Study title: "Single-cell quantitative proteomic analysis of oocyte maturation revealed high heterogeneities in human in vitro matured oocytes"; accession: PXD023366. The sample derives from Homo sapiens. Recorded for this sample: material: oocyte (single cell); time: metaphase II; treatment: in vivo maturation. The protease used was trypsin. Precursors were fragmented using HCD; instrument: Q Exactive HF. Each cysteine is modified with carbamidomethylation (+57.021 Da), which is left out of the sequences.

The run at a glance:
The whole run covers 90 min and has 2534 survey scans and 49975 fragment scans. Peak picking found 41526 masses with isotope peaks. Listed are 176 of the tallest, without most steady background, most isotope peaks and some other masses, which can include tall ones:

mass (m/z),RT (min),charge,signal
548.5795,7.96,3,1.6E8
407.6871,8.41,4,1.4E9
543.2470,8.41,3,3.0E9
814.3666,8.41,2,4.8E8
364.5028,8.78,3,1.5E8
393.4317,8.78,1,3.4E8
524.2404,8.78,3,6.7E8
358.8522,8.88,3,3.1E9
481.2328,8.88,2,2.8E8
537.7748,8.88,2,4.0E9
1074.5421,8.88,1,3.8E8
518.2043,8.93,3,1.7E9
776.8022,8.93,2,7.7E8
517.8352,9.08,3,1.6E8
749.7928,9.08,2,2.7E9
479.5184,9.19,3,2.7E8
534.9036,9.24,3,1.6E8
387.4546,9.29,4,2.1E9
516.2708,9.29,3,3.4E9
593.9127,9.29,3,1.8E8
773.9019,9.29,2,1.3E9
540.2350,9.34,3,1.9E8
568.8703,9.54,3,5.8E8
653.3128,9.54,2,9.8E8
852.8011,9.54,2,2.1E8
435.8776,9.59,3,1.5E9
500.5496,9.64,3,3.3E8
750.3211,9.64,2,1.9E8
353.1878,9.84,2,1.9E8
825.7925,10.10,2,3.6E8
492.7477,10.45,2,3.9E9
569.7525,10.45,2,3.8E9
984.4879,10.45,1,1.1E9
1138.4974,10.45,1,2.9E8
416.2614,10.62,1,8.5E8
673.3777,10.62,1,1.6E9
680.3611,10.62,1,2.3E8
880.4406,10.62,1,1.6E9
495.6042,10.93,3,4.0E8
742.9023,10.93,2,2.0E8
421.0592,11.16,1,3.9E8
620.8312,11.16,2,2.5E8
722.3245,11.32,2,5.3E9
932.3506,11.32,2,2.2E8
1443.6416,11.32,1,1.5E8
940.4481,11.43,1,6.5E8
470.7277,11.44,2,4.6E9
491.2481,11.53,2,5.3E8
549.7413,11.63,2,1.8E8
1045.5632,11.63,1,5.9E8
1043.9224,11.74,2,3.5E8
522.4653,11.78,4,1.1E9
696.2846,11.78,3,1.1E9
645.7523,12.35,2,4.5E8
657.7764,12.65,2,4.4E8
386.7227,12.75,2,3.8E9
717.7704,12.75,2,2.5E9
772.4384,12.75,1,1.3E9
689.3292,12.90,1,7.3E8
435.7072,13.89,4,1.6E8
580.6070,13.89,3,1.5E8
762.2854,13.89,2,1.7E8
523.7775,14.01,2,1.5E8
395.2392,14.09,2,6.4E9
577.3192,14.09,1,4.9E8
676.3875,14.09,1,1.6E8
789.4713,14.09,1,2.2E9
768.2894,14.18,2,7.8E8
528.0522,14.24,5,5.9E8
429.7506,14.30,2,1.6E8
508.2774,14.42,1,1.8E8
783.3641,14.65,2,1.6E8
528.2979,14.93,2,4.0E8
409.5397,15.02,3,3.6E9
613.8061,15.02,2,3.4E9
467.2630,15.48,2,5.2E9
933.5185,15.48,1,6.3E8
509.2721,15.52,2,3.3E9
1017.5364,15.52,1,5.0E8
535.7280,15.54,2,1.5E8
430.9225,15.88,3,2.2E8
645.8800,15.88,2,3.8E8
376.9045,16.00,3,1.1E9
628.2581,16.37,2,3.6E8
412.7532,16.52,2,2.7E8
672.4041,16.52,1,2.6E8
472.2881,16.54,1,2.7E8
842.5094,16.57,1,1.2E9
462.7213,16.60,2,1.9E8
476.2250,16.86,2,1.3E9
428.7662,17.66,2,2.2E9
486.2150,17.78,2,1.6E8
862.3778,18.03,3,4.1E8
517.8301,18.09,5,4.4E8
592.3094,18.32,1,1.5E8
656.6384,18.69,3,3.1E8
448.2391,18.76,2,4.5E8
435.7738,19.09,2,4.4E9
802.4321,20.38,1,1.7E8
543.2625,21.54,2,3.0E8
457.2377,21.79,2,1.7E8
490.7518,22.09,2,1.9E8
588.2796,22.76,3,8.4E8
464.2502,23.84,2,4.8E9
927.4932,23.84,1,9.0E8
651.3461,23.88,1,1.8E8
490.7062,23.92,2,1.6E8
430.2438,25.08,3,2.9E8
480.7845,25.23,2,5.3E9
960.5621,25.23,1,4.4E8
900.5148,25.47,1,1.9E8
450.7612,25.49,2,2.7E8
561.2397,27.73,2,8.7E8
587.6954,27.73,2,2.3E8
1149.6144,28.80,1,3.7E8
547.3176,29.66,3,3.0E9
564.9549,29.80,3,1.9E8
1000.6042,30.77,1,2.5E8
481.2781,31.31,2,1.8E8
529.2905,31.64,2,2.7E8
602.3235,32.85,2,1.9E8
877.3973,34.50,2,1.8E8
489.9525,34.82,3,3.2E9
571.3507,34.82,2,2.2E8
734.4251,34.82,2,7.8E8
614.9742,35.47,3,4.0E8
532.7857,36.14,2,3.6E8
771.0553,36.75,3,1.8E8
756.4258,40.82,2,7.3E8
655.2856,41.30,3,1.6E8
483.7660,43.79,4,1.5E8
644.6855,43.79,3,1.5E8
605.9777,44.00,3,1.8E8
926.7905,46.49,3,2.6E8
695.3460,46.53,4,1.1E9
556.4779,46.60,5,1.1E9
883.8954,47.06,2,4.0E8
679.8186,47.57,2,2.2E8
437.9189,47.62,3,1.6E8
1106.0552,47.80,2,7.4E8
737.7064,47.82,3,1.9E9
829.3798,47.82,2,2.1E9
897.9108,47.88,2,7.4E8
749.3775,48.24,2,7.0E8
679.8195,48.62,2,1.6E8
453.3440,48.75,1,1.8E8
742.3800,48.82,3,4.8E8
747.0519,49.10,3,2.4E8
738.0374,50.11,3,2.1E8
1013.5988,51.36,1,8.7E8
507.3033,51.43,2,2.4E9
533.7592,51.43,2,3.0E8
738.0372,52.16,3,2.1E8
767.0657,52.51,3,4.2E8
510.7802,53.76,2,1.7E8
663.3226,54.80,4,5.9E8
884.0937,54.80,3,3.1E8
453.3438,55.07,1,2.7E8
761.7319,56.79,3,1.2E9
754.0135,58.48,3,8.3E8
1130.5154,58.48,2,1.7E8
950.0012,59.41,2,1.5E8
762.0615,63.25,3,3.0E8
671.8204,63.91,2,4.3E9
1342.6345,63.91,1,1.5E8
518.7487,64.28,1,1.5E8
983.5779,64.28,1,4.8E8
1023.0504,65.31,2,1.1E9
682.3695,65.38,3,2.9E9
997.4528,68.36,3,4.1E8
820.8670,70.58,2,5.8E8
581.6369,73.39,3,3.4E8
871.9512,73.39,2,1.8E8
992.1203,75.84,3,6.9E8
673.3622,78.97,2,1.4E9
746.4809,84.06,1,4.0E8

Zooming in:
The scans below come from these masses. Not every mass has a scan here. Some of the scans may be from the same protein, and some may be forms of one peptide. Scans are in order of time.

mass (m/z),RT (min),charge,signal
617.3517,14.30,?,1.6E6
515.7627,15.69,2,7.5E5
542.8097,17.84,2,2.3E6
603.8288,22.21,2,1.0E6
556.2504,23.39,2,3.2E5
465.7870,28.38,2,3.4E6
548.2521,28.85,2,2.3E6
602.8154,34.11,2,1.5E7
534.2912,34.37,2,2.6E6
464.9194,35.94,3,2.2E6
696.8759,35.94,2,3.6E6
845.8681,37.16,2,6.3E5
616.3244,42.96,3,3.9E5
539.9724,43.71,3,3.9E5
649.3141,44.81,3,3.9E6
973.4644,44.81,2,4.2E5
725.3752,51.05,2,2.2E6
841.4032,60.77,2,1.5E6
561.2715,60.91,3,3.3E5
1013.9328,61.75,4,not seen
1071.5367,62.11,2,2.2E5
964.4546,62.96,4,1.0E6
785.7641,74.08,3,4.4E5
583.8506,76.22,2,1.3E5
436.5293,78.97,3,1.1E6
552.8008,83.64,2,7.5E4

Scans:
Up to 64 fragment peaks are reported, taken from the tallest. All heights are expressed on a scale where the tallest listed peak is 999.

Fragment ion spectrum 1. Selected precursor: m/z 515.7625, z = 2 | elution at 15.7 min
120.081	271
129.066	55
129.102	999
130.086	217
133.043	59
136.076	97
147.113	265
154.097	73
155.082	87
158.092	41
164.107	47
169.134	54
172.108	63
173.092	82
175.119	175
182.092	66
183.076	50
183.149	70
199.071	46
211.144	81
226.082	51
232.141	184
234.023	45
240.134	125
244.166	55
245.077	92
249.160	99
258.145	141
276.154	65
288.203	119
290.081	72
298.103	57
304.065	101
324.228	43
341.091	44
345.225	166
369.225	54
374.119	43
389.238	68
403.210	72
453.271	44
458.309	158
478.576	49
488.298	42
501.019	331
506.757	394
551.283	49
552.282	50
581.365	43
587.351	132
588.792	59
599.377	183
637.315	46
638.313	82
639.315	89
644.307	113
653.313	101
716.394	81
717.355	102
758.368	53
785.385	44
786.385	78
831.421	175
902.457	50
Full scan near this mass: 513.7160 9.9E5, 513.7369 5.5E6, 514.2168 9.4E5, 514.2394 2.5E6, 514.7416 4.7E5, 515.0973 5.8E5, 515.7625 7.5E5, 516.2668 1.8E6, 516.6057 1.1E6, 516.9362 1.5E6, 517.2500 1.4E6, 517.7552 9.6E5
Matched peaks:
m/z 506.757: precursor-H2O++
m/z 232.141: y2+
m/z 831.421: y7+
m/z 175.119: y1+
m/z 345.225: y3+
m/z 458.309: y4+
m/z 587.351: y5+
m/z 716.394: y6+
m/z 182.092: b2-H2O+
m/z 172.108: a2+
m/z 298.103: b3-NH3+
m/z 902.457: y8+
m/z 183.076: b2-NH3+
m/z 374.119: DEE internal
m/z 158.092: y1-NH3+
Candidate: QADEELLGR
Certainty: confident, 99%
Source protein: Protein PAT1 homolog 2 (PATL2, C9JE40)

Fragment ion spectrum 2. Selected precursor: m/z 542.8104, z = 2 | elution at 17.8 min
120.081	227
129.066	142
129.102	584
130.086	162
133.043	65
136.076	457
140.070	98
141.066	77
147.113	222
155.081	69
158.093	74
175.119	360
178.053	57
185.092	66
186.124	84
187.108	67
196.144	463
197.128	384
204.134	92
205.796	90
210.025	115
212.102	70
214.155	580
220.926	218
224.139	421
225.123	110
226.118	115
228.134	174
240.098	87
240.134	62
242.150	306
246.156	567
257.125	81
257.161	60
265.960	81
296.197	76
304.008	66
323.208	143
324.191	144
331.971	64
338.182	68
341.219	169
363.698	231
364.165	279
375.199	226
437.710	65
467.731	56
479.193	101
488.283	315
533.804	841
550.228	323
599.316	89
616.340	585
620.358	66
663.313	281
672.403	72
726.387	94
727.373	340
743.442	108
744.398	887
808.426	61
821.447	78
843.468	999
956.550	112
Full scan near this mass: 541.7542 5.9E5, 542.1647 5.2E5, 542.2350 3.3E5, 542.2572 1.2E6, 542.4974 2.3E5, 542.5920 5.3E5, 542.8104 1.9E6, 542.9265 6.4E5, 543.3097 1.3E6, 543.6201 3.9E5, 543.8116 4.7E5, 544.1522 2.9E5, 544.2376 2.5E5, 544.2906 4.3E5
Matched peaks:
m/z 843.468: y7+
m/z 744.398: y6+
m/z 533.804: precursor-H2O++
m/z 616.340: y5+
m/z 214.155: a2+
m/z 246.156: y2+
m/z 224.139: b2-H2O+
m/z 175.119: y1+
m/z 727.373: y6-NH3+
m/z 488.283: y4+
m/z 242.150: b2+
m/z 363.698: y6-H2O++
m/z 375.199: y3+
m/z 228.134: VQ internal
m/z 341.219: b3+
m/z 324.191: b3-NH3+
m/z 323.208: b3-H2O+
m/z 956.550: y8+
m/z 225.123: b2-NH3+
m/z 726.387: y6-H2O+
m/z 599.316: y5-NH3+
m/z 257.125: QQ internal
m/z 821.447: b7-H2O+
m/z 158.093: y1-NH3+
Candidate: QLVQQLEAR
Certainty: confident, 99%
Source protein: Protein PAT1 homolog 2 (PATL2, C9JE40)

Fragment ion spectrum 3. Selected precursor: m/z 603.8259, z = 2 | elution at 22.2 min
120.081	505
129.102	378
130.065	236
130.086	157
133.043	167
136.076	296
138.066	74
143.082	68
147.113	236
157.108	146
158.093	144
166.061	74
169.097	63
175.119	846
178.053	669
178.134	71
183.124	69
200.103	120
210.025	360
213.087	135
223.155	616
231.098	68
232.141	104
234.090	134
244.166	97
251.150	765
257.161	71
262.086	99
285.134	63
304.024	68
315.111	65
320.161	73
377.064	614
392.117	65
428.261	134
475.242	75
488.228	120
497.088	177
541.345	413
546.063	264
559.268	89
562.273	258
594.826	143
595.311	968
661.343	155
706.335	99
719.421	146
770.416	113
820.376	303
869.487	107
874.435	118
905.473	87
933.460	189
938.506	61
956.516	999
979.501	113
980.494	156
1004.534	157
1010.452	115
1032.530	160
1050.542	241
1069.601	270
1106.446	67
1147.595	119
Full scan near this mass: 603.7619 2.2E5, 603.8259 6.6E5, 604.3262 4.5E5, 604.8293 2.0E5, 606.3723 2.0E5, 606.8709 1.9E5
Matched peaks:
m/z 595.311: precursor-NH3++
m/z 175.119: y1+
m/z 120.081: imm. F
m/z 820.376: b7+
m/z 1050.542: y9+
m/z 933.460: b8+
m/z 1032.530: b9+
m/z 1004.534: a9+
m/z 157.108: y1-H2O+
m/z 719.421: y6+
m/z 158.093: y1-NH3+
m/z 488.228: b4+
m/z 979.501: y8+
m/z 706.335: b6+
m/z 559.268: b5+
m/z 257.161: y2-NH3+
Candidate: RAMEAFNLVR
Certainty: confident, 99%
Source protein: NACHT, LRR and PYD domains-containing protein 4 (NLRP4, Q96MN2)

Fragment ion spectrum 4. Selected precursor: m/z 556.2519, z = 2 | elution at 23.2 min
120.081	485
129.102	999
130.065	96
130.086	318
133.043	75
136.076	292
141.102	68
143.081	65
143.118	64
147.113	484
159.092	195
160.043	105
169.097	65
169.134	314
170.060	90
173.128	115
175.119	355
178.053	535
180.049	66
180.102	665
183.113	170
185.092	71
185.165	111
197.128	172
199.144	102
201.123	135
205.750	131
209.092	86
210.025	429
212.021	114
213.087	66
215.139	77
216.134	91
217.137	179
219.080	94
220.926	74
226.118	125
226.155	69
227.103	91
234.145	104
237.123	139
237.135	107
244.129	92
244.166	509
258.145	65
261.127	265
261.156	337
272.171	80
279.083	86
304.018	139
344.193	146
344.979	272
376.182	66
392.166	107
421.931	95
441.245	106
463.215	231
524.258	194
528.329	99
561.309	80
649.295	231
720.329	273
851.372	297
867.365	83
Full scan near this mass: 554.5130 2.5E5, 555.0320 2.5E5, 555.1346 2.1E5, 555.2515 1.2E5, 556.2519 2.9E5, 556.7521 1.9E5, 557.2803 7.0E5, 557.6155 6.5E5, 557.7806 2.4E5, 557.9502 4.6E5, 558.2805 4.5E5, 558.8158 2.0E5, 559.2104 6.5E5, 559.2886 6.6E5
Matched peaks:
m/z 129.102: y1-H2O+
m/z 147.113: y1+
m/z 261.156: y2+
m/z 130.086: y1-NH3+
m/z 851.372: y7+
m/z 720.329: y6+
m/z 261.127: b2+
m/z 463.215: y4+
m/z 159.092: imm. W
m/z 197.128: b2-CH4SO+
m/z 392.166: b3+
m/z 244.129: y2-NH3+
m/z 376.182: y3+
Candidate: LM(ox)MAWSDNK
Certainty: fairly confident, 95%
Source protein: NACHT, LRR and PYD domains-containing protein 4 (NLRP4, Q96MN2)

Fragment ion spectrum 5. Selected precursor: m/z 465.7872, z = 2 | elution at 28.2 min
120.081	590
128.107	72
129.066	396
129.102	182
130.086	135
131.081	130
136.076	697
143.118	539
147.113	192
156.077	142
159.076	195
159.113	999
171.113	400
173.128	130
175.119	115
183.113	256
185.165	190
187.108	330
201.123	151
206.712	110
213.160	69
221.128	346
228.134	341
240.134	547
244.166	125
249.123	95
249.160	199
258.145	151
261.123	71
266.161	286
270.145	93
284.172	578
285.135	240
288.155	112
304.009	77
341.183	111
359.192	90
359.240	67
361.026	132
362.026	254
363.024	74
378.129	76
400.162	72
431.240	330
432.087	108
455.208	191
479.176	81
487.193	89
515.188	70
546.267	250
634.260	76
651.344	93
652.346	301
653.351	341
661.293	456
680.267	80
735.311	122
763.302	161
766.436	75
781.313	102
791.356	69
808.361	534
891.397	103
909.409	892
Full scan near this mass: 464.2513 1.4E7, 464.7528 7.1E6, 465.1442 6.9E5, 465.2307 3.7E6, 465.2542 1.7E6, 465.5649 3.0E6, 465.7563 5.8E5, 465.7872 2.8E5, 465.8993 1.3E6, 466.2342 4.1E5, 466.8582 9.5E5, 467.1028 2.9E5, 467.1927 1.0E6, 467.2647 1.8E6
Matched peaks:
m/z 136.076: imm. Y
m/z 147.113: y1+
m/z 185.165: a2+
m/z 129.102: y1-H2O+
m/z 130.086: y1-NH3+
m/z 244.166: y2+
m/z 766.436: b7-H2O+
m/z 213.160: b2+
Candidate: LVTPYIPK
Certainty: fairly confident, 85%
Source protein: Protein PAT1 homolog 2 (PATL2, C9JE40)
Probably mixed in: GAVASVTFDDFHK [z=3] - b2+ 129.066, b3+ 228.134, y2+ 284.172, y3+ 431.240, y4+ 546.267, y5+ 661.293, y6+ 808.361, y7+ 909.409

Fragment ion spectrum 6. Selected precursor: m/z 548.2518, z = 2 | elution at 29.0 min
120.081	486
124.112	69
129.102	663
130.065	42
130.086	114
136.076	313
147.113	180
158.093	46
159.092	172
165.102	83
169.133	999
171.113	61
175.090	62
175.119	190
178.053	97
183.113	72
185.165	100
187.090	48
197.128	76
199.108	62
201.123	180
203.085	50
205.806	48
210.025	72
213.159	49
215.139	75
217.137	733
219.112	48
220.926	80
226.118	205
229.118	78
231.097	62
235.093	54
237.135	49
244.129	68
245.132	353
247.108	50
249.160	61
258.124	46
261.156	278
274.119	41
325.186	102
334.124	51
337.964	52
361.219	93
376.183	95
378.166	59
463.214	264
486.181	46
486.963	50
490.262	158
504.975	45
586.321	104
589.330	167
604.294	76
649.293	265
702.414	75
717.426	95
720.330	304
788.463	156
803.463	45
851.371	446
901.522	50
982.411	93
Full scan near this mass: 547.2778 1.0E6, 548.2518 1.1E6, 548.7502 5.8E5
Compared with scan 4, this peptide measures about 16.00 Da lighter. The peaks in common include scan 4's y1+, y2+, y3+, y4+ and y7+. Shifted by that mass: that scan's b2+ to 245.132.
Matched peaks:
m/z 217.137: a2+
m/z 129.102: y1-H2O+
m/z 851.371: y7+
m/z 245.132: b2+
m/z 261.156: y2+
m/z 649.293: y5+
m/z 463.214: y4+
m/z 147.113: y1+
m/z 159.092: imm. W
m/z 130.086: y1-NH3+
m/z 376.183: y3+
m/z 982.411: y8+
m/z 244.129: y2-NH3+
m/z 334.124: MMA internal
Candidate: LMMAWSDNK
Certainty: confident, 99%
Source protein: NACHT, LRR and PYD domains-containing protein 4 (NLRP4, Q96MN2)

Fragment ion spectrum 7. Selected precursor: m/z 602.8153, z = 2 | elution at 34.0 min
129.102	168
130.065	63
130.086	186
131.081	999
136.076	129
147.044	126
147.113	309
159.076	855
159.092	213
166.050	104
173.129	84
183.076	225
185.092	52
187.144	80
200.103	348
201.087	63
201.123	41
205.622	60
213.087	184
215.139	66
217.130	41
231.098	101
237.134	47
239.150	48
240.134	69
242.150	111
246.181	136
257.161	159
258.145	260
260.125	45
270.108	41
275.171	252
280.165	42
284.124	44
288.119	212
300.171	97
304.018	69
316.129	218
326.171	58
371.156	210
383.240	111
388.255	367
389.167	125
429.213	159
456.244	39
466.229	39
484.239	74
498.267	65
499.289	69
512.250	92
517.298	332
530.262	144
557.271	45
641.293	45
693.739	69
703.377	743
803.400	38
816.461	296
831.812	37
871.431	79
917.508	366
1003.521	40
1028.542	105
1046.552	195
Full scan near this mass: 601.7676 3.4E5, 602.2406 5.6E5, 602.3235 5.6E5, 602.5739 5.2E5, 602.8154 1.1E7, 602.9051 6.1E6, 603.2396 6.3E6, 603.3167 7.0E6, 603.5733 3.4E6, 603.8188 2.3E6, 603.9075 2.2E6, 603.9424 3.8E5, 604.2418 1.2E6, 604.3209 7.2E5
Matched peaks:
m/z 131.081: a2+
m/z 159.076: b2+
m/z 703.377: y5+
m/z 388.255: y3+
m/z 917.508: y7+
m/z 517.298: y4+
m/z 147.113: y1+
m/z 816.461: y6+
m/z 258.145: y2-NH3+
m/z 275.171: y2+
m/z 183.076: AE-H2O internal
m/z 316.129: WE internal
m/z 159.092: imm. W
m/z 288.119: b3+
m/z 371.156: b4-H2O+
m/z 1046.552: y8+
m/z 130.086: y1-NH3+
m/z 213.087: ET-H2O internal
m/z 129.102: y1-H2O+
m/z 257.161: y2-H2O+
m/z 429.213: LWE internal
m/z 530.262: ETLW internal
m/z 389.167: b4+
m/z 242.150: IQ internal
m/z 1028.542: y8-H2O+
m/z 231.098: ET internal
m/z 300.171: LW internal
m/z 187.144: TL-CO internal
m/z 484.239: b5-H2O+
m/z 499.289: y4-H2O+
m/z 215.139: TL internal
m/z 201.087: AE internal
m/z 260.125: a3+
m/z 557.271: WEIQ internal
m/z 270.108: b3-H2O+
Candidate: SAETLWEIQK
Certainty: confident, 99%
Source protein: L-lactate dehydrogenase A-like 6A (LDHAL6A, Q6ZMR3)

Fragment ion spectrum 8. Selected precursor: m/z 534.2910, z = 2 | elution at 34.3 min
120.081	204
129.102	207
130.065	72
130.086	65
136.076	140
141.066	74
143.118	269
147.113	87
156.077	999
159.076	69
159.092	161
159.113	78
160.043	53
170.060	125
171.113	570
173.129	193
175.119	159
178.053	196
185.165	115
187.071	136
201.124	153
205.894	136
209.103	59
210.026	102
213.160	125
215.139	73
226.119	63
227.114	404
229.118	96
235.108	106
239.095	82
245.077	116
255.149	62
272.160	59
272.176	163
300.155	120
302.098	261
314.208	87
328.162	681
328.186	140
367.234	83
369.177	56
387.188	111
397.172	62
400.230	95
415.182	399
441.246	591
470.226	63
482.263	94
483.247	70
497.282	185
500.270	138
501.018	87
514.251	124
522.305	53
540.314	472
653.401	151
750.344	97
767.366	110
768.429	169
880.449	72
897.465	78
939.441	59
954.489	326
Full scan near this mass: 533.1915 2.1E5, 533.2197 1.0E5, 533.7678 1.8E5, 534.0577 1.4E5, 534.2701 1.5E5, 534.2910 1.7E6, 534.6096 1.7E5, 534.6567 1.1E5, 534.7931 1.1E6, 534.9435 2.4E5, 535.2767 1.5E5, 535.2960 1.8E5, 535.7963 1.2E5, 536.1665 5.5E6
Matched peaks:
m/z 156.077: y1+
m/z 328.162: y3+
m/z 441.246: y4+
m/z 171.113: b2+
m/z 540.314: y5+
m/z 227.114: y2+
m/z 415.182: b4+
m/z 954.489: y9+
m/z 143.118: a2+
m/z 302.098: GED internal
m/z 768.429: y7+
m/z 201.124: DI-CO internal
m/z 653.401: y6+
m/z 328.186: DIV internal
m/z 187.071: GE internal
m/z 213.160: IV internal
m/z 300.155: b3+
m/z 245.077: ED internal
m/z 185.165: IV-CO internal
m/z 387.188: a4+
m/z 229.118: DI internal
m/z 314.208: VIT internal
m/z 897.465: y8+
m/z 215.139: IT internal
m/z 159.076: GE-CO internal
m/z 397.172: b4-H2O+
m/z 209.103: y2-H2O+
m/z 272.160: a3+
m/z 522.305: y5-H2O+
Candidate: LGEDIVITAH
Certainty: confident, 99%
Source protein: Acyl-coenzyme A thioesterase 13 (ACOT13, Q9NPJ3)

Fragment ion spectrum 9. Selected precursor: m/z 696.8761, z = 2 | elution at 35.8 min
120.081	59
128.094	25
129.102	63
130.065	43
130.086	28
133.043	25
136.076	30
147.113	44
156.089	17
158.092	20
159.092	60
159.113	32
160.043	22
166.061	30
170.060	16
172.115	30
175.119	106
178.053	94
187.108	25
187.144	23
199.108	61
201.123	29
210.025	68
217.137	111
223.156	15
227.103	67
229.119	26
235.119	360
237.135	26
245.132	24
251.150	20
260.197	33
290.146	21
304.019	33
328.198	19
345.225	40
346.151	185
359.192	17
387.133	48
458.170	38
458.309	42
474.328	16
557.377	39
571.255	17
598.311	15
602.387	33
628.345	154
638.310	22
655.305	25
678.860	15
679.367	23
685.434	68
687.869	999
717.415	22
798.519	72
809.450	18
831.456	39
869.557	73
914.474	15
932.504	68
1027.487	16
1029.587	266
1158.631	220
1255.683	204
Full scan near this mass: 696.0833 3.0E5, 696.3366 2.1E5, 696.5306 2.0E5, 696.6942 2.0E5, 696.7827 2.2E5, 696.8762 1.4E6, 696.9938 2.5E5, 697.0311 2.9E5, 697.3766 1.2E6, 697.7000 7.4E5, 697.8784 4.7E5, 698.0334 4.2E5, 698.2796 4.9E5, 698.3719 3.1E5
Matched peaks:
m/z 687.869: precursor-H2O++
m/z 235.119: b2+
m/z 1029.587: y9+
m/z 1158.631: y10+
m/z 1255.683: y11+
m/z 346.151: b3-H2O+
m/z 628.345: y11++
m/z 175.119: y1+
m/z 869.557: y8+
m/z 798.519: y7+
m/z 685.434: y6+
m/z 227.103: PE internal
m/z 199.108: PE-CO internal
m/z 387.133: PEC internal
m/z 458.309: y4+
m/z 345.225: y3+
m/z 557.377: y5+
m/z 458.170: PECA internal
m/z 133.043: imm. C(cam)
m/z 158.092: y1-NH3+
m/z 328.198: y3-NH3+
m/z 571.255: PECAL internal
Candidate: HPECALQVLGLR
Certainty: confident, 99%
Source protein: NACHT, LRR and PYD domains-containing protein 4 (NLRP4, Q96MN2)
Probably mixed in: MIQDGKGDVTITNDGATILK [z=3] - y1+ 147.113, b2+ 245.132, y2+ 260.197, y4+ 474.328, y6+ 602.387, y7+ 717.415, y8+ 831.456, y9+ 932.504

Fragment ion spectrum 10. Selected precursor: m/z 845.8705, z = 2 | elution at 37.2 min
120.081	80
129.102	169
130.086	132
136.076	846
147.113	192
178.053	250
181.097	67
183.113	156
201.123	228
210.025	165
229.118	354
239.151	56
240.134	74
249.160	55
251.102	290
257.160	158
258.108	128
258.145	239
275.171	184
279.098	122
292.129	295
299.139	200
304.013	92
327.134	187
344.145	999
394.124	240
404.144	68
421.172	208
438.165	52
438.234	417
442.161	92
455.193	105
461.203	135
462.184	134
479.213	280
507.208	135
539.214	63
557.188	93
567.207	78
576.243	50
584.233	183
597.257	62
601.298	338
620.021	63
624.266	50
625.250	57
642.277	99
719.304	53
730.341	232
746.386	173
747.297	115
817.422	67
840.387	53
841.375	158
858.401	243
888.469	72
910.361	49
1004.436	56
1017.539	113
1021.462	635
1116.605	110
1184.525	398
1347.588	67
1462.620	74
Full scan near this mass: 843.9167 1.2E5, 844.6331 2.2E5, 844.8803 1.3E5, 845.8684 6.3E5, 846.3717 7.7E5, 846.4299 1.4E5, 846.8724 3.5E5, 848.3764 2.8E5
Matched peaks:
m/z 344.145: b3+
m/z 136.076: imm. Y
m/z 1021.462: y7+
m/z 438.234: y3+
m/z 1184.525: y8+
m/z 229.118: b2+
m/z 601.298: y4+
m/z 292.129: YQ internal
m/z 251.102: DY-CO internal
m/z 479.213: a4+
m/z 858.401: y6+
m/z 394.124: DDY internal
m/z 258.145: y2-NH3+
m/z 730.341: y5+
m/z 201.123: a2+
m/z 421.172: YQE internal
m/z 299.139: YY-CO internal
m/z 147.113: y1+
m/z 327.134: YY internal
m/z 275.171: y2+
m/z 584.233: YYQE internal
m/z 129.102: y1-H2O+
m/z 257.160: y2-H2O+
m/z 841.375: y6-NH3+
m/z 507.208: b4+
m/z 130.086: y1-NH3+
m/z 258.108: QE internal
m/z 279.098: DY internal
m/z 455.193: YYQ internal
m/z 557.188: DDYY internal
m/z 442.161: DYY internal
m/z 1462.620: y10+
m/z 1347.588: y9+
m/z 1004.436: y7-NH3+
m/z 840.387: y6-H2O+
Candidate: LDDYYYQEYYQK
Certainty: confident, 99%
Source protein: Protein PAT1 homolog 2 (PATL2, C9JE40)
Probably mixed in: SGGM(ox)QVVSLAPTCLQK [z=2] - b6+ 576.243, y6+ 746.386, y7+ 817.422, y9+ 1017.539, y10+ 1116.605

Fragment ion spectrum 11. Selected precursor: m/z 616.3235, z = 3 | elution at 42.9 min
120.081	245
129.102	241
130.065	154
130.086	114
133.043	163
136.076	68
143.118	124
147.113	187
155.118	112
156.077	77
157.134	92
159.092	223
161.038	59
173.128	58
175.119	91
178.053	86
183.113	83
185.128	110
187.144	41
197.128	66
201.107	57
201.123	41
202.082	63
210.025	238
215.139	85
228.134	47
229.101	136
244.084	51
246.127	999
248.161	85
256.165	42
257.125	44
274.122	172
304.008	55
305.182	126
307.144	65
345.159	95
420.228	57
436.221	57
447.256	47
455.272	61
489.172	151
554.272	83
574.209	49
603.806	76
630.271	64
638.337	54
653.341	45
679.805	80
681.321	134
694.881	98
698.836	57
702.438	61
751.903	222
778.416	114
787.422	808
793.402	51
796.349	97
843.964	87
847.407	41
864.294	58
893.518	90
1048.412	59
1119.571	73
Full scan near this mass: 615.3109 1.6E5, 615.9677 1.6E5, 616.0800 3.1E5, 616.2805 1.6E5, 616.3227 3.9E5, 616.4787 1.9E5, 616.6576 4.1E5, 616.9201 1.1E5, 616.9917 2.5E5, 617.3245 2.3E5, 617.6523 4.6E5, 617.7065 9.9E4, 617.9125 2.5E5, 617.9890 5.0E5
Matched peaks:
m/z 246.127: a2+
m/z 787.422: y15++
m/z 129.102: y1-H2O+
m/z 751.903: y14++
m/z 147.113: y1+
m/z 274.122: b2+
m/z 133.043: a1+
m/z 681.321: y7+
m/z 305.182: y3+
m/z 778.416: y15-H2O++
m/z 130.086: y1-NH3+
m/z 185.128: LA internal
m/z 694.881: y13++
m/z 796.349: y8+
m/z 345.159: b3+
m/z 157.134: LA-CO internal
m/z 843.964: y16++
m/z 248.161: y2+
m/z 554.272: b5-H2O+
m/z 1119.571: y11+
m/z 455.272: ANLR internal
m/z 436.221: y4+
m/z 638.337: y12++
m/z 228.134: NL internal
Candidate: CLANLRPLLDSGTMGTK
Certainty: confident, 99%
Source protein: Ubiquitin-like modifier-activating enzyme 6 (UBA6, A0AVT1)

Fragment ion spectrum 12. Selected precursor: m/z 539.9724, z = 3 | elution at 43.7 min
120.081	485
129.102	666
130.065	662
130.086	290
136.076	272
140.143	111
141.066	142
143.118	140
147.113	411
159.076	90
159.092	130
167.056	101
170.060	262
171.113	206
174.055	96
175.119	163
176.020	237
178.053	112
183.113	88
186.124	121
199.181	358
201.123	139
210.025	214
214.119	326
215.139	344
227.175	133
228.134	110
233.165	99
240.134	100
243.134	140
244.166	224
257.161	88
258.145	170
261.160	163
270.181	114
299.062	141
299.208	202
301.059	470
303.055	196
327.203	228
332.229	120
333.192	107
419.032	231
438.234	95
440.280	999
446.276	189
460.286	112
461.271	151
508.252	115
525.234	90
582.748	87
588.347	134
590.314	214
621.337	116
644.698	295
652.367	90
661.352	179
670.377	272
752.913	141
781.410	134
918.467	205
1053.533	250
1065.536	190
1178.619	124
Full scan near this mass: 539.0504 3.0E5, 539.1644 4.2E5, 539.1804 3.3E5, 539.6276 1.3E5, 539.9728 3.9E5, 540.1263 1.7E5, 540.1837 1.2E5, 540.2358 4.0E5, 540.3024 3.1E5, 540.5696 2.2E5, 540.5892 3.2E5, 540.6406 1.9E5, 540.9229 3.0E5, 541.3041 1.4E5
Matched peaks:
m/z 129.102: y1-H2O+
m/z 120.081: imm. F
m/z 147.113: y1+
m/z 214.119: GGV internal
m/z 130.086: y1-NH3+
m/z 136.076: imm. Y
m/z 327.203: b4+
m/z 171.113: b2+
m/z 918.467: y7+
m/z 299.208: a4+
m/z 1065.536: y8+
m/z 258.145: y2-NH3+
m/z 752.913: y13++
m/z 143.118: a2+
m/z 781.410: y6+
m/z 1178.619: y9+
m/z 270.181: GVI internal
m/z 228.134: b3+
m/z 438.234: y3+
m/z 652.367: y5+
m/z 257.161: y2-H2O+
Candidate: IGGVILFHETLYQK
Certainty: confident, 99%
Source protein: Fructose-bisphosphate aldolase A (ALDOA, P04075) (or a close relative)

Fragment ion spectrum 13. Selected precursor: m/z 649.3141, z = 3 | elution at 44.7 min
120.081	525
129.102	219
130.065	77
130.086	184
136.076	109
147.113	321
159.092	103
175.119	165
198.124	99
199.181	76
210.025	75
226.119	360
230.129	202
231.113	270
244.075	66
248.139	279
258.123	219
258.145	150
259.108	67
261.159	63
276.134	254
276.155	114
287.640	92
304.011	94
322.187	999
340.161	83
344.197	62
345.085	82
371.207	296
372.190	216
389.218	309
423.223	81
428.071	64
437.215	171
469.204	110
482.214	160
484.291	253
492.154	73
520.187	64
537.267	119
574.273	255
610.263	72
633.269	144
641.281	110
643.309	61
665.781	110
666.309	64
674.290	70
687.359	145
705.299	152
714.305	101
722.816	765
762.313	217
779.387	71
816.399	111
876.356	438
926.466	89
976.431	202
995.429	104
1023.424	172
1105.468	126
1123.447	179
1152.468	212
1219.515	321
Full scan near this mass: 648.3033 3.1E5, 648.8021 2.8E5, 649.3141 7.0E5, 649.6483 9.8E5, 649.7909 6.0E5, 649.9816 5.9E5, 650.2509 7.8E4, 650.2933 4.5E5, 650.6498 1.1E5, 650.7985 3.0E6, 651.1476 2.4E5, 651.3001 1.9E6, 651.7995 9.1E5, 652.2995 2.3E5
Matched peaks:
m/z 322.187: y2+
m/z 722.816: y11++
m/z 120.081: imm. F
m/z 226.119: PQ internal
m/z 1219.515: y9+
m/z 389.218: b3+
m/z 371.207: b3-H2O+
m/z 248.139: a2+
m/z 574.273: y4+
m/z 276.134: b2+
m/z 484.291: b4-H2O+
m/z 258.123: b2-H2O+
m/z 372.190: b3-NH3+
m/z 976.431: y7+
m/z 437.215: y3+
m/z 175.119: y1+
m/z 687.359: y5+
m/z 1105.468: y8+
m/z 816.399: y6+
m/z 665.781: y10-NH3++
m/z 469.204: PQNE internal
m/z 714.305: y11-NH3++
m/z 198.124: PQ-CO internal
m/z 287.640: y4++
m/z 340.161: PQN internal
m/z 610.263: y9++
m/z 674.290: y10++
m/z 259.108: b2-NH3+
m/z 261.159: FL internal
m/z 643.309: precursor-H2O+++
Candidate: QFLLPQNECELHDFR
Certainty: confident, 99%
Source protein: Growth/differentiation factor 9 (GDF9, O60383)

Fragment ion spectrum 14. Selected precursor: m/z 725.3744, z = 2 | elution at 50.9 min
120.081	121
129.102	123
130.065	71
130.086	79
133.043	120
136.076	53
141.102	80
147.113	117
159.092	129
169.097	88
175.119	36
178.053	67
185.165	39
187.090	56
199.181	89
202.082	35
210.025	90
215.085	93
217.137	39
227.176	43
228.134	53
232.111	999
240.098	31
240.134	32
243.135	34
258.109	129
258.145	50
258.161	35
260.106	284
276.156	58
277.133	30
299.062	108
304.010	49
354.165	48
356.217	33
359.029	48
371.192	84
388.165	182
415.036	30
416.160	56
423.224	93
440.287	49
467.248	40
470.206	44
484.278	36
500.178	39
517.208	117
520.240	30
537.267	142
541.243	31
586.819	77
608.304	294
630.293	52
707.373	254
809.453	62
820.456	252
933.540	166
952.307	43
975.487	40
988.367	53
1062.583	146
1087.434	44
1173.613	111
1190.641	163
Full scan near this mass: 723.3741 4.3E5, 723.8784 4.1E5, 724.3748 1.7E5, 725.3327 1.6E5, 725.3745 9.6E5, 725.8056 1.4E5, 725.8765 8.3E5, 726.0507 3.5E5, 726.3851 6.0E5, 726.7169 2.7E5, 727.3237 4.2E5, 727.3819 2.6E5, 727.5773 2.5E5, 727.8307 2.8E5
Matched peaks:
m/z 232.111: a2+
m/z 608.304: y5+
m/z 260.106: b2+
m/z 707.373: y6+
m/z 820.456: y7+
m/z 388.165: b3+
m/z 933.540: y8+
m/z 1190.641: y10+
m/z 1062.583: y9+
m/z 537.267: y4+
m/z 258.109: QE internal
m/z 129.102: y1-H2O+
m/z 120.081: imm. F
m/z 133.043: a1+
m/z 517.208: b4+
m/z 147.113: y1+
m/z 1173.613: y10-NH3+
m/z 423.224: y3+
m/z 199.181: LL-CO internal
m/z 371.192: QEL internal
m/z 130.086: y1-NH3+
m/z 586.819: y10-H2O++
m/z 276.156: y2+
m/z 228.134: VQ internal
m/z 630.293: b5+
m/z 258.145: y2-H2O+
m/z 227.176: LL internal
m/z 500.178: b4-NH3+
m/z 484.278: QELL internal
m/z 243.135: EL internal
m/z 356.217: ELL internal
m/z 240.098: QE-H2O internal
m/z 520.240: y4-NH3+
Candidate: CVQELLVANFEK
Certainty: confident, 99%
Source protein: NACHT, LRR and PYD domains-containing protein 4 (NLRP4, Q96MN2)

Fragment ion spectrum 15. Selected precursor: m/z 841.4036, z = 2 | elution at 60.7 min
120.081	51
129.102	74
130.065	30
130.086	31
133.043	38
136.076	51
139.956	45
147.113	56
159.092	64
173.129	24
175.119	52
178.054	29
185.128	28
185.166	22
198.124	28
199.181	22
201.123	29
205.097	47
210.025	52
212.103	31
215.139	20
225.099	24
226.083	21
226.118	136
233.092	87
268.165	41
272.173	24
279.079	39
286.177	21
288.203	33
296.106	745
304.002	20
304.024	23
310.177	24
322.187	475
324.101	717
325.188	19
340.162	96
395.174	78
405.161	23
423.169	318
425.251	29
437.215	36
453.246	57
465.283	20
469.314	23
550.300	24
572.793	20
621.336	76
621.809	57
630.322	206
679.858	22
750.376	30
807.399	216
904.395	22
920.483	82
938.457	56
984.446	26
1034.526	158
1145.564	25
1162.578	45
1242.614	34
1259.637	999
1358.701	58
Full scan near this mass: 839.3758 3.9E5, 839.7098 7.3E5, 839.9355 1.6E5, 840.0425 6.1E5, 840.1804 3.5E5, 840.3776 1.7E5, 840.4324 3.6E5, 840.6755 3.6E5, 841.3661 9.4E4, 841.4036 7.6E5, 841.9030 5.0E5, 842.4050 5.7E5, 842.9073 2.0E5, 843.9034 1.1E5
Matched peaks:
m/z 1259.637: y11+
m/z 296.106: a2+
m/z 324.101: b2+
m/z 322.187: y2+
m/z 423.169: b3+
m/z 807.399: y7+
m/z 630.322: y11++
m/z 1034.526: y9+
m/z 226.118: PQ internal
m/z 340.162: PQN internal
m/z 920.483: y8+
m/z 395.174: a3+
m/z 621.336: y5+
m/z 1358.701: y12+
m/z 621.809: y11-NH3++
m/z 453.246: PQNL internal
m/z 175.119: y1+
m/z 120.081: imm. F
m/z 136.076: imm. Y
m/z 1162.578: y10+
m/z 133.043: a1+
m/z 437.215: y3+
m/z 1242.614: y11-NH3+
m/z 750.376: y6+
m/z 198.124: PQ-CO internal
m/z 185.128: AL internal
m/z 1145.564: y10-NH3+
m/z 550.300: y4+
m/z 405.161: b3-H2O+
m/z 679.858: y12++
m/z 572.793: y10-H2O++
m/z 325.188: VPQ internal
Candidate: CYVPQNLGEALDFR
Certainty: confident, 99%
Source protein: Actin-like protein 8 (ACTL8, Q9H568)

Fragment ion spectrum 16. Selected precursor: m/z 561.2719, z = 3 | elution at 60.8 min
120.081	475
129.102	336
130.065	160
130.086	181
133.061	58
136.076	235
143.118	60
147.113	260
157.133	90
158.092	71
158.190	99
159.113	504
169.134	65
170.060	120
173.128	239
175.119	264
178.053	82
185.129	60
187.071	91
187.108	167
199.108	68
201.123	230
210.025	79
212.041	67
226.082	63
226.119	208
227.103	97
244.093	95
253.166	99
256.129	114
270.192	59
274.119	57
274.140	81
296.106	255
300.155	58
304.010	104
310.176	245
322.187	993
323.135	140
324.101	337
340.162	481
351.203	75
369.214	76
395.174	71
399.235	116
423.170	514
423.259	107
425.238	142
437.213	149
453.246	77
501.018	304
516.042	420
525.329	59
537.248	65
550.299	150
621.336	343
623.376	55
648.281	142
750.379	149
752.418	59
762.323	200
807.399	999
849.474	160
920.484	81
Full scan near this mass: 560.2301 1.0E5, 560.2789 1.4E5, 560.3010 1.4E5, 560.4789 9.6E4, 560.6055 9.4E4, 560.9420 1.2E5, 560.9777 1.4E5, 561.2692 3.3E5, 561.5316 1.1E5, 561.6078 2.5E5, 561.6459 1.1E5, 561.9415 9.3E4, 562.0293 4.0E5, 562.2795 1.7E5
The same neutral mass as scan 15, in a different charge state and at about the same time. The peaks in common include scan 15's y1+, y2+, y3+, y4+, y5+, y6+, y7+ and y8+.
Matched peaks:
m/z 807.399: y7+
m/z 322.187: y2+
m/z 423.170: b3+
m/z 340.162: PQN internal
m/z 120.081: imm. F
m/z 621.336: y5+
m/z 324.101: b2+
m/z 175.119: y1+
m/z 296.106: a2+
m/z 136.076: imm. Y
m/z 226.119: PQ internal
m/z 762.323: b6+
m/z 550.299: y4+
m/z 437.213: y3+
m/z 750.379: y6+
m/z 648.281: b5+
m/z 187.071: GE internal
m/z 157.133: AL-CO internal
m/z 920.484: y8+
m/z 453.246: PQNL internal
m/z 395.174: a3+
m/z 158.092: y1-NH3+
m/z 185.129: AL internal
m/z 300.155: LGE internal
Candidate: CYVPQNLGEALDFR
Certainty: confident, 99%
Source protein: Actin-like protein 8 (ACTL8, Q9H568)

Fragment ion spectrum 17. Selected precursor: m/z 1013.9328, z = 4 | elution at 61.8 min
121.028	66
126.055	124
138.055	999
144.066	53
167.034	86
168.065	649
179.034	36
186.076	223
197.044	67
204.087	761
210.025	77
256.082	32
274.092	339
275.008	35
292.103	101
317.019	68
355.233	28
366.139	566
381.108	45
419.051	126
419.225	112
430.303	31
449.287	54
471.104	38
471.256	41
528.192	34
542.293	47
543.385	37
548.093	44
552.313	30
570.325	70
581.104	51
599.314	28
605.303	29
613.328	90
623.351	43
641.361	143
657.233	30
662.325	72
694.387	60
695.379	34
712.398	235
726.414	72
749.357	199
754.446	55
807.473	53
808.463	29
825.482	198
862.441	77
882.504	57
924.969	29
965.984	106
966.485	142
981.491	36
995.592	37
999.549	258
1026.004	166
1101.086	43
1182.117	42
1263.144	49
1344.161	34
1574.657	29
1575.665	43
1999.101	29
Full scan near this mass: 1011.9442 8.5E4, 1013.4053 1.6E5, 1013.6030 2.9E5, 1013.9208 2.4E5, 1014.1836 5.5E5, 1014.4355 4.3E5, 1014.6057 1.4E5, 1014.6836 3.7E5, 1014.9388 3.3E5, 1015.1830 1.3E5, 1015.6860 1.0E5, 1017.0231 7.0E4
Matched peaks: none made
Candidate: no confident match

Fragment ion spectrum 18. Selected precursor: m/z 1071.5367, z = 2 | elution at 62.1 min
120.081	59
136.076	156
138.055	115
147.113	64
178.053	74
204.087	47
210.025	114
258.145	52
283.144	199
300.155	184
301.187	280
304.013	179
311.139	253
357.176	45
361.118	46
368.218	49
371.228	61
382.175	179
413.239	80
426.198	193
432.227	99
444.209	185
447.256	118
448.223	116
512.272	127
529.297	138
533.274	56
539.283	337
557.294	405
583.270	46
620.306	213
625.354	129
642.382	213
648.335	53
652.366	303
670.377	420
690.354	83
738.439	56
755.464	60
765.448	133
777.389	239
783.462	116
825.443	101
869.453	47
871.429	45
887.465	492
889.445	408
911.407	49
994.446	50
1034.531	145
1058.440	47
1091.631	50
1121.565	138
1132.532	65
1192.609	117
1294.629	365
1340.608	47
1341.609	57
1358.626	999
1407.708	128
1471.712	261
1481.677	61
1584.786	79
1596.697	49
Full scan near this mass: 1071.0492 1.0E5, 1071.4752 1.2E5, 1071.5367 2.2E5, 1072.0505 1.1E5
Matched peaks:
m/z 1358.626: y13+
m/z 670.377: b7+
m/z 889.445: y9+
m/z 557.294: b6+
m/z 1294.629: y13-CH4SO+
m/z 539.283: b6-H2O+
m/z 652.366: b7-H2O+
m/z 301.187: y3+
m/z 1471.712: y14+
m/z 642.382: a7+
m/z 426.198: b5-H2O+
m/z 444.209: b5+
m/z 300.155: LGE internal
m/z 529.297: a6+
m/z 765.448: b8-H2O+
m/z 1407.708: y14-CH4SO+
m/z 448.223: y4+
m/z 783.462: b8+
m/z 825.443: y9-CH4SO+
m/z 413.239: LGEL internal
m/z 1584.786: y15+
m/z 1132.532: y11+
m/z 147.113: y1+
m/z 755.464: a8+
m/z 1341.609: y13-NH3+
m/z 648.335: y6+
m/z 258.145: b3+
m/z 1340.608: y13-H2O+
m/z 871.429: y9-H2O+
m/z 357.176: GLGE internal
Candidate: SGLGELILPENEPGSSIM(ox)PGK with an M+1 precursor
Certainty: fairly confident, 90%
Source protein: Fumarate hydratase, mitochondrial (FH, P07954)

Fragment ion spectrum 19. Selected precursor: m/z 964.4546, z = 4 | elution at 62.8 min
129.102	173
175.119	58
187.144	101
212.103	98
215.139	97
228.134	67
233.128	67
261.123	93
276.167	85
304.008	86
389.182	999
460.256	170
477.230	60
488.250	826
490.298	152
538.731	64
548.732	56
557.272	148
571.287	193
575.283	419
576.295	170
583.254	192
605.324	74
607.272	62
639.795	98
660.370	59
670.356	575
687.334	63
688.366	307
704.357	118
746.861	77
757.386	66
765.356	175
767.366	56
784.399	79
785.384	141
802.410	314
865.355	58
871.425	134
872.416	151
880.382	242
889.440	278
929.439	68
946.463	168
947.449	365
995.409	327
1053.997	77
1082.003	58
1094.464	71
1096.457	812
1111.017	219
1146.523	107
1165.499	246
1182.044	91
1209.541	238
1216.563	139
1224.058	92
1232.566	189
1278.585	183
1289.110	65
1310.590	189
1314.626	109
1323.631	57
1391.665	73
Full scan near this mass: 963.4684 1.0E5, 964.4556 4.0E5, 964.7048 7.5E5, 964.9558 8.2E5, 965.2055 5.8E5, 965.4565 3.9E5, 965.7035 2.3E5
Matched peaks:
m/z 1096.457: y9+
m/z 995.409: y8+
m/z 1165.499: b10+
m/z 880.382: y7+
m/z 1209.541: y10+
m/z 1111.017: b19++
m/z 583.254: b10++
m/z 1232.566: y21++
m/z 1310.590: y11+
m/z 1278.585: b11+
m/z 765.356: y6+
m/z 490.298: y4+
m/z 1216.563: b21++
m/z 1314.626: b23-H2O++
m/z 1146.523: y19++
m/z 187.144: LT-CO internal
m/z 639.795: b11++
m/z 212.103: NP internal
m/z 215.139: LT internal
m/z 1224.058: y21-NH3++
m/z 1182.044: y20++
m/z 276.167: y2+
m/z 746.861: b13++
m/z 1053.997: b18++
m/z 605.324: y5+
m/z 1391.665: b12+
m/z 1094.464: b9+
m/z 228.134: NL internal
m/z 1289.110: y22++
m/z 538.731: b9-H2O++
m/z 687.334: b12-H2O++
m/z 607.272: b5+
m/z 175.119: y1+
m/z 865.355: b7+
m/z 1082.003: y18++
m/z 1323.631: b23++
m/z 548.732: y9++
Candidate: KTDFDEETQALLTAEEERNPNLTITDDCDTITR
Certainty: confident, 99%
Source protein: NACHT, LRR and PYD domains-containing protein 4 (NLRP4, Q96MN2)

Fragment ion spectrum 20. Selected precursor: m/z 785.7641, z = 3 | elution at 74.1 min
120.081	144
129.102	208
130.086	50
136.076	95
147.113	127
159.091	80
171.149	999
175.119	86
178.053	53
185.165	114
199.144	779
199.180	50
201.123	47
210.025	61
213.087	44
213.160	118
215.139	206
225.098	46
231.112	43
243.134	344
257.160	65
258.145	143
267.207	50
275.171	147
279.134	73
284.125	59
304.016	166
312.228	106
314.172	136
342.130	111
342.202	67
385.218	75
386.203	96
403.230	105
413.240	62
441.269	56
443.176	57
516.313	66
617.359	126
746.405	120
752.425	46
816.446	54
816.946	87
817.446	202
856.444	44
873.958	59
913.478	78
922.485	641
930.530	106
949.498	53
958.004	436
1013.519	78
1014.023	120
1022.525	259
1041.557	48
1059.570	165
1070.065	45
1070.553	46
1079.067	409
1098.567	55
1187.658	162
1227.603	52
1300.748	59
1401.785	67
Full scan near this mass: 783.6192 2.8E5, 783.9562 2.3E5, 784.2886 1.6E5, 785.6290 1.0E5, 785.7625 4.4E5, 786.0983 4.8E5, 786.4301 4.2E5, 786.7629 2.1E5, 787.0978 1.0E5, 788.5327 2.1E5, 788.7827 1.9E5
Matched peaks:
m/z 171.149: a2+
m/z 199.144: b2+
m/z 922.485: y16++
m/z 958.004: y17++
m/z 1079.067: y19++
m/z 243.134: LE internal
m/z 1022.525: y18++
m/z 129.102: y1-H2O+
m/z 215.139: TL internal
m/z 817.446: y7+
m/z 1059.570: y9+
m/z 1187.658: y10+
m/z 275.171: y2+
m/z 258.145: y2-NH3+
m/z 314.172: LEA internal
m/z 147.113: y1+
m/z 617.359: y5+
m/z 746.405: y6+
m/z 1014.023: y18-H2O++ isotope
m/z 213.160: VL internal
m/z 185.165: VL-CO internal
m/z 342.130: PDE internal
m/z 930.530: y8+
m/z 312.228: b3+
m/z 403.230: y3+
m/z 386.203: y3-NH3+
m/z 816.946: y14++ isotope
m/z 1013.519: y18-H2O++
m/z 913.478: y16-H2O++
m/z 385.218: y3-H2O+
m/z 1401.785: y12+
m/z 342.202: VLE internal
m/z 516.313: y4+
m/z 257.160: y2-H2O+
m/z 413.240: VLEA internal
m/z 873.958: y15++
m/z 284.125: APD internal
m/z 1300.748: y11+
m/z 443.176: PDET internal
m/z 441.269: b4+
m/z 816.446: y14++
m/z 949.498: y17-NH3++
m/z 130.086: y1-NH3+
m/z 1041.557: y9-H2O+
m/z 1070.553: y19-NH3++
m/z 1070.065: y19-H2O++
m/z 213.087: PD internal
Candidate: VVLEAPDETTLKELAETLQQK
Certainty: confident, 99%
Source protein: Putative peptidyl-tRNA hydrolase PTRHD1 (PTRHD1, Q6GMV3)

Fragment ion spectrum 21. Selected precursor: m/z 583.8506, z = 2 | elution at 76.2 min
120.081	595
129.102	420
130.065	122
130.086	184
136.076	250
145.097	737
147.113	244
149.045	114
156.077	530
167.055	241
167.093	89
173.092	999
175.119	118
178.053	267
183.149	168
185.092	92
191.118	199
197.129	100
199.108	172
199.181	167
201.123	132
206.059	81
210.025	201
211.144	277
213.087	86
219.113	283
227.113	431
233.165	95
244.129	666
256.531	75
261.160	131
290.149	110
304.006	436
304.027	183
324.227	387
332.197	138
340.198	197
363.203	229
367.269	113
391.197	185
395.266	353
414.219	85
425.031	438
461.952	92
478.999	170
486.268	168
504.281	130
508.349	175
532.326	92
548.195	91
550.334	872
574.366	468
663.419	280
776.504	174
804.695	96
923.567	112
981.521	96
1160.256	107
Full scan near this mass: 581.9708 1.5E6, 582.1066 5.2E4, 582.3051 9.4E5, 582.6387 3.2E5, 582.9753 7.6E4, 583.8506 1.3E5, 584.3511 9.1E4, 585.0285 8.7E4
Matched peaks:
m/z 173.092: b2+
m/z 550.334: y5+
m/z 145.097: a2+
m/z 244.129: b3+
m/z 120.081: imm. F
m/z 156.077: y1+
m/z 227.113: y2+
m/z 324.227: LLP internal
m/z 395.266: PILA internal
m/z 219.113: AF internal
m/z 663.419: y6+
m/z 211.144: LP internal
m/z 363.203: a4+
m/z 191.118: AF-CO internal
m/z 340.198: y3+
m/z 391.197: b4+
m/z 776.504: y7+
m/z 183.149: LP-CO internal
m/z 486.268: b5-H2O+
m/z 332.197: AFL internal
m/z 261.160: FL internal
m/z 504.281: b5+
m/z 923.567: y8+
m/z 290.149: AAF internal
m/z 233.165: FL-CO internal
Candidate: TAAFLLPILAH
Certainty: confident, 99%
Source protein: Probable ATP-dependent RNA helicase DDX4 (DDX4, Q9NQI0)

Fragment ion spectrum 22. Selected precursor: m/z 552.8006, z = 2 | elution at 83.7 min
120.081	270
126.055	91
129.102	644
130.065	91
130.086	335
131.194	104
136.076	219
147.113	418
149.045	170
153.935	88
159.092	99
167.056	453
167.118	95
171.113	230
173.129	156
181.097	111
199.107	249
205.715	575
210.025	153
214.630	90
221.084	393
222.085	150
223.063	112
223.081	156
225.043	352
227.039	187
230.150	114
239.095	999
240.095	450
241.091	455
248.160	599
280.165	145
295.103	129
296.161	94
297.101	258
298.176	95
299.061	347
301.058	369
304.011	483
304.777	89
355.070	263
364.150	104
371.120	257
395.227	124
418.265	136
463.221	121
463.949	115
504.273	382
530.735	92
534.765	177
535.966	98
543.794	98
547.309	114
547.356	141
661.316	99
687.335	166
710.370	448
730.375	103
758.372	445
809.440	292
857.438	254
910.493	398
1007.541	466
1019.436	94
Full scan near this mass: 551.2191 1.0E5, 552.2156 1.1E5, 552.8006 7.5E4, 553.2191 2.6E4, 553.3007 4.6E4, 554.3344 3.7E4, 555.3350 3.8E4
Matched peaks:
m/z 129.102: y1-H2O+
m/z 248.160: y2+
m/z 1007.541: y9+
m/z 710.370: y6+
m/z 758.372: b7+
m/z 147.113: y1+
m/z 910.493: y8+
m/z 504.273: y9++
m/z 130.086: y1-NH3+
m/z 809.440: y7+
m/z 857.438: b8+
m/z 136.076: imm. Y
m/z 687.335: b6+
m/z 280.165: PTV-H2O internal
m/z 418.265: y4+
m/z 395.227: b4+
m/z 463.221: VYEA internal
m/z 230.150: y2-H2O+
m/z 547.309: y5+
m/z 364.150: YEA internal
m/z 730.375: a7+
m/z 661.316: PTVYEA internal
m/z 543.794: precursor-H2O++
m/z 167.118: a2+
m/z 298.176: PTV internal
m/z 296.161: b3+
Candidate: PPTVYEAVTK
Certainty: confident, 99%
Source protein: Glucose-6-phosphate 1-dehydrogenase (G6PD, P11413)

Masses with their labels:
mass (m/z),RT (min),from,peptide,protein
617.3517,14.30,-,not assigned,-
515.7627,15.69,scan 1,QADEELLGR,PATL2
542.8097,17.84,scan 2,QLVQQLEAR,PATL2
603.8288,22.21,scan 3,RAMEAFNLVR,NLRP4
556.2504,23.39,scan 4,LM(ox)MAWSDNK,NLRP4
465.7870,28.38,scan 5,LVTPYIPK,PATL2
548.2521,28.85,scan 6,LMMAWSDNK,NLRP4
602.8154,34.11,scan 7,SAETLWEIQK,LDHAL6A
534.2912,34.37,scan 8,LGEDIVITAH,ACOT13
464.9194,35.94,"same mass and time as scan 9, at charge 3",HPECALQVLGLR,NLRP4
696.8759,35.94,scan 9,HPECALQVLGLR,NLRP4
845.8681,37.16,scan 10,LDDYYYQEYYQK,PATL2
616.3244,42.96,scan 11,CLANLRPLLDSGTMGTK,UBA6
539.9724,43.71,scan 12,IGGVILFHETLYQK,ALDOA (or a close relative)
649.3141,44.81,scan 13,QFLLPQNECELHDFR,GDF9
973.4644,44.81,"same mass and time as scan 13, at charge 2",QFLLPQNECELHDFR,GDF9
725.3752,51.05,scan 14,CVQELLVANFEK,NLRP4
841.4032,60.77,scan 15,CYVPQNLGEALDFR,ACTL8
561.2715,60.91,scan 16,CYVPQNLGEALDFR,ACTL8
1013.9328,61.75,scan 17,not assigned,-
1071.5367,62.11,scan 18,SGLGELILPENEPGSSIM(ox)PGK with an M+1 precursor,FH
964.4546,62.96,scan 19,KTDFDEETQALLTAEEERNPNLTITDDCDTITR,NLRP4
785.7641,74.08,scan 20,VVLEAPDETTLKELAETLQQK,PTRHD1
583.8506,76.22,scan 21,TAAFLLPILAH,DDX4
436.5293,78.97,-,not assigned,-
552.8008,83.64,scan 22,PPTVYEAVTK,G6PD

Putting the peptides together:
- Scans 1, 2, 5 and 10: 4 peptides of Protein PAT1 homolog 2 (PATL2, C9JE40). These scans cover residues 213-224, 229-237, 246-253 and 528-536 of its 543 residues.
- Scans 3, 4, 6, 9, 14 and 19: 5 peptides of NACHT, LRR and PYD domains-containing protein 4 (NLRP4, Q96MN2). These scans cover residues 168-176, 320-329, 479-490 and 947-991 of its 994 residues.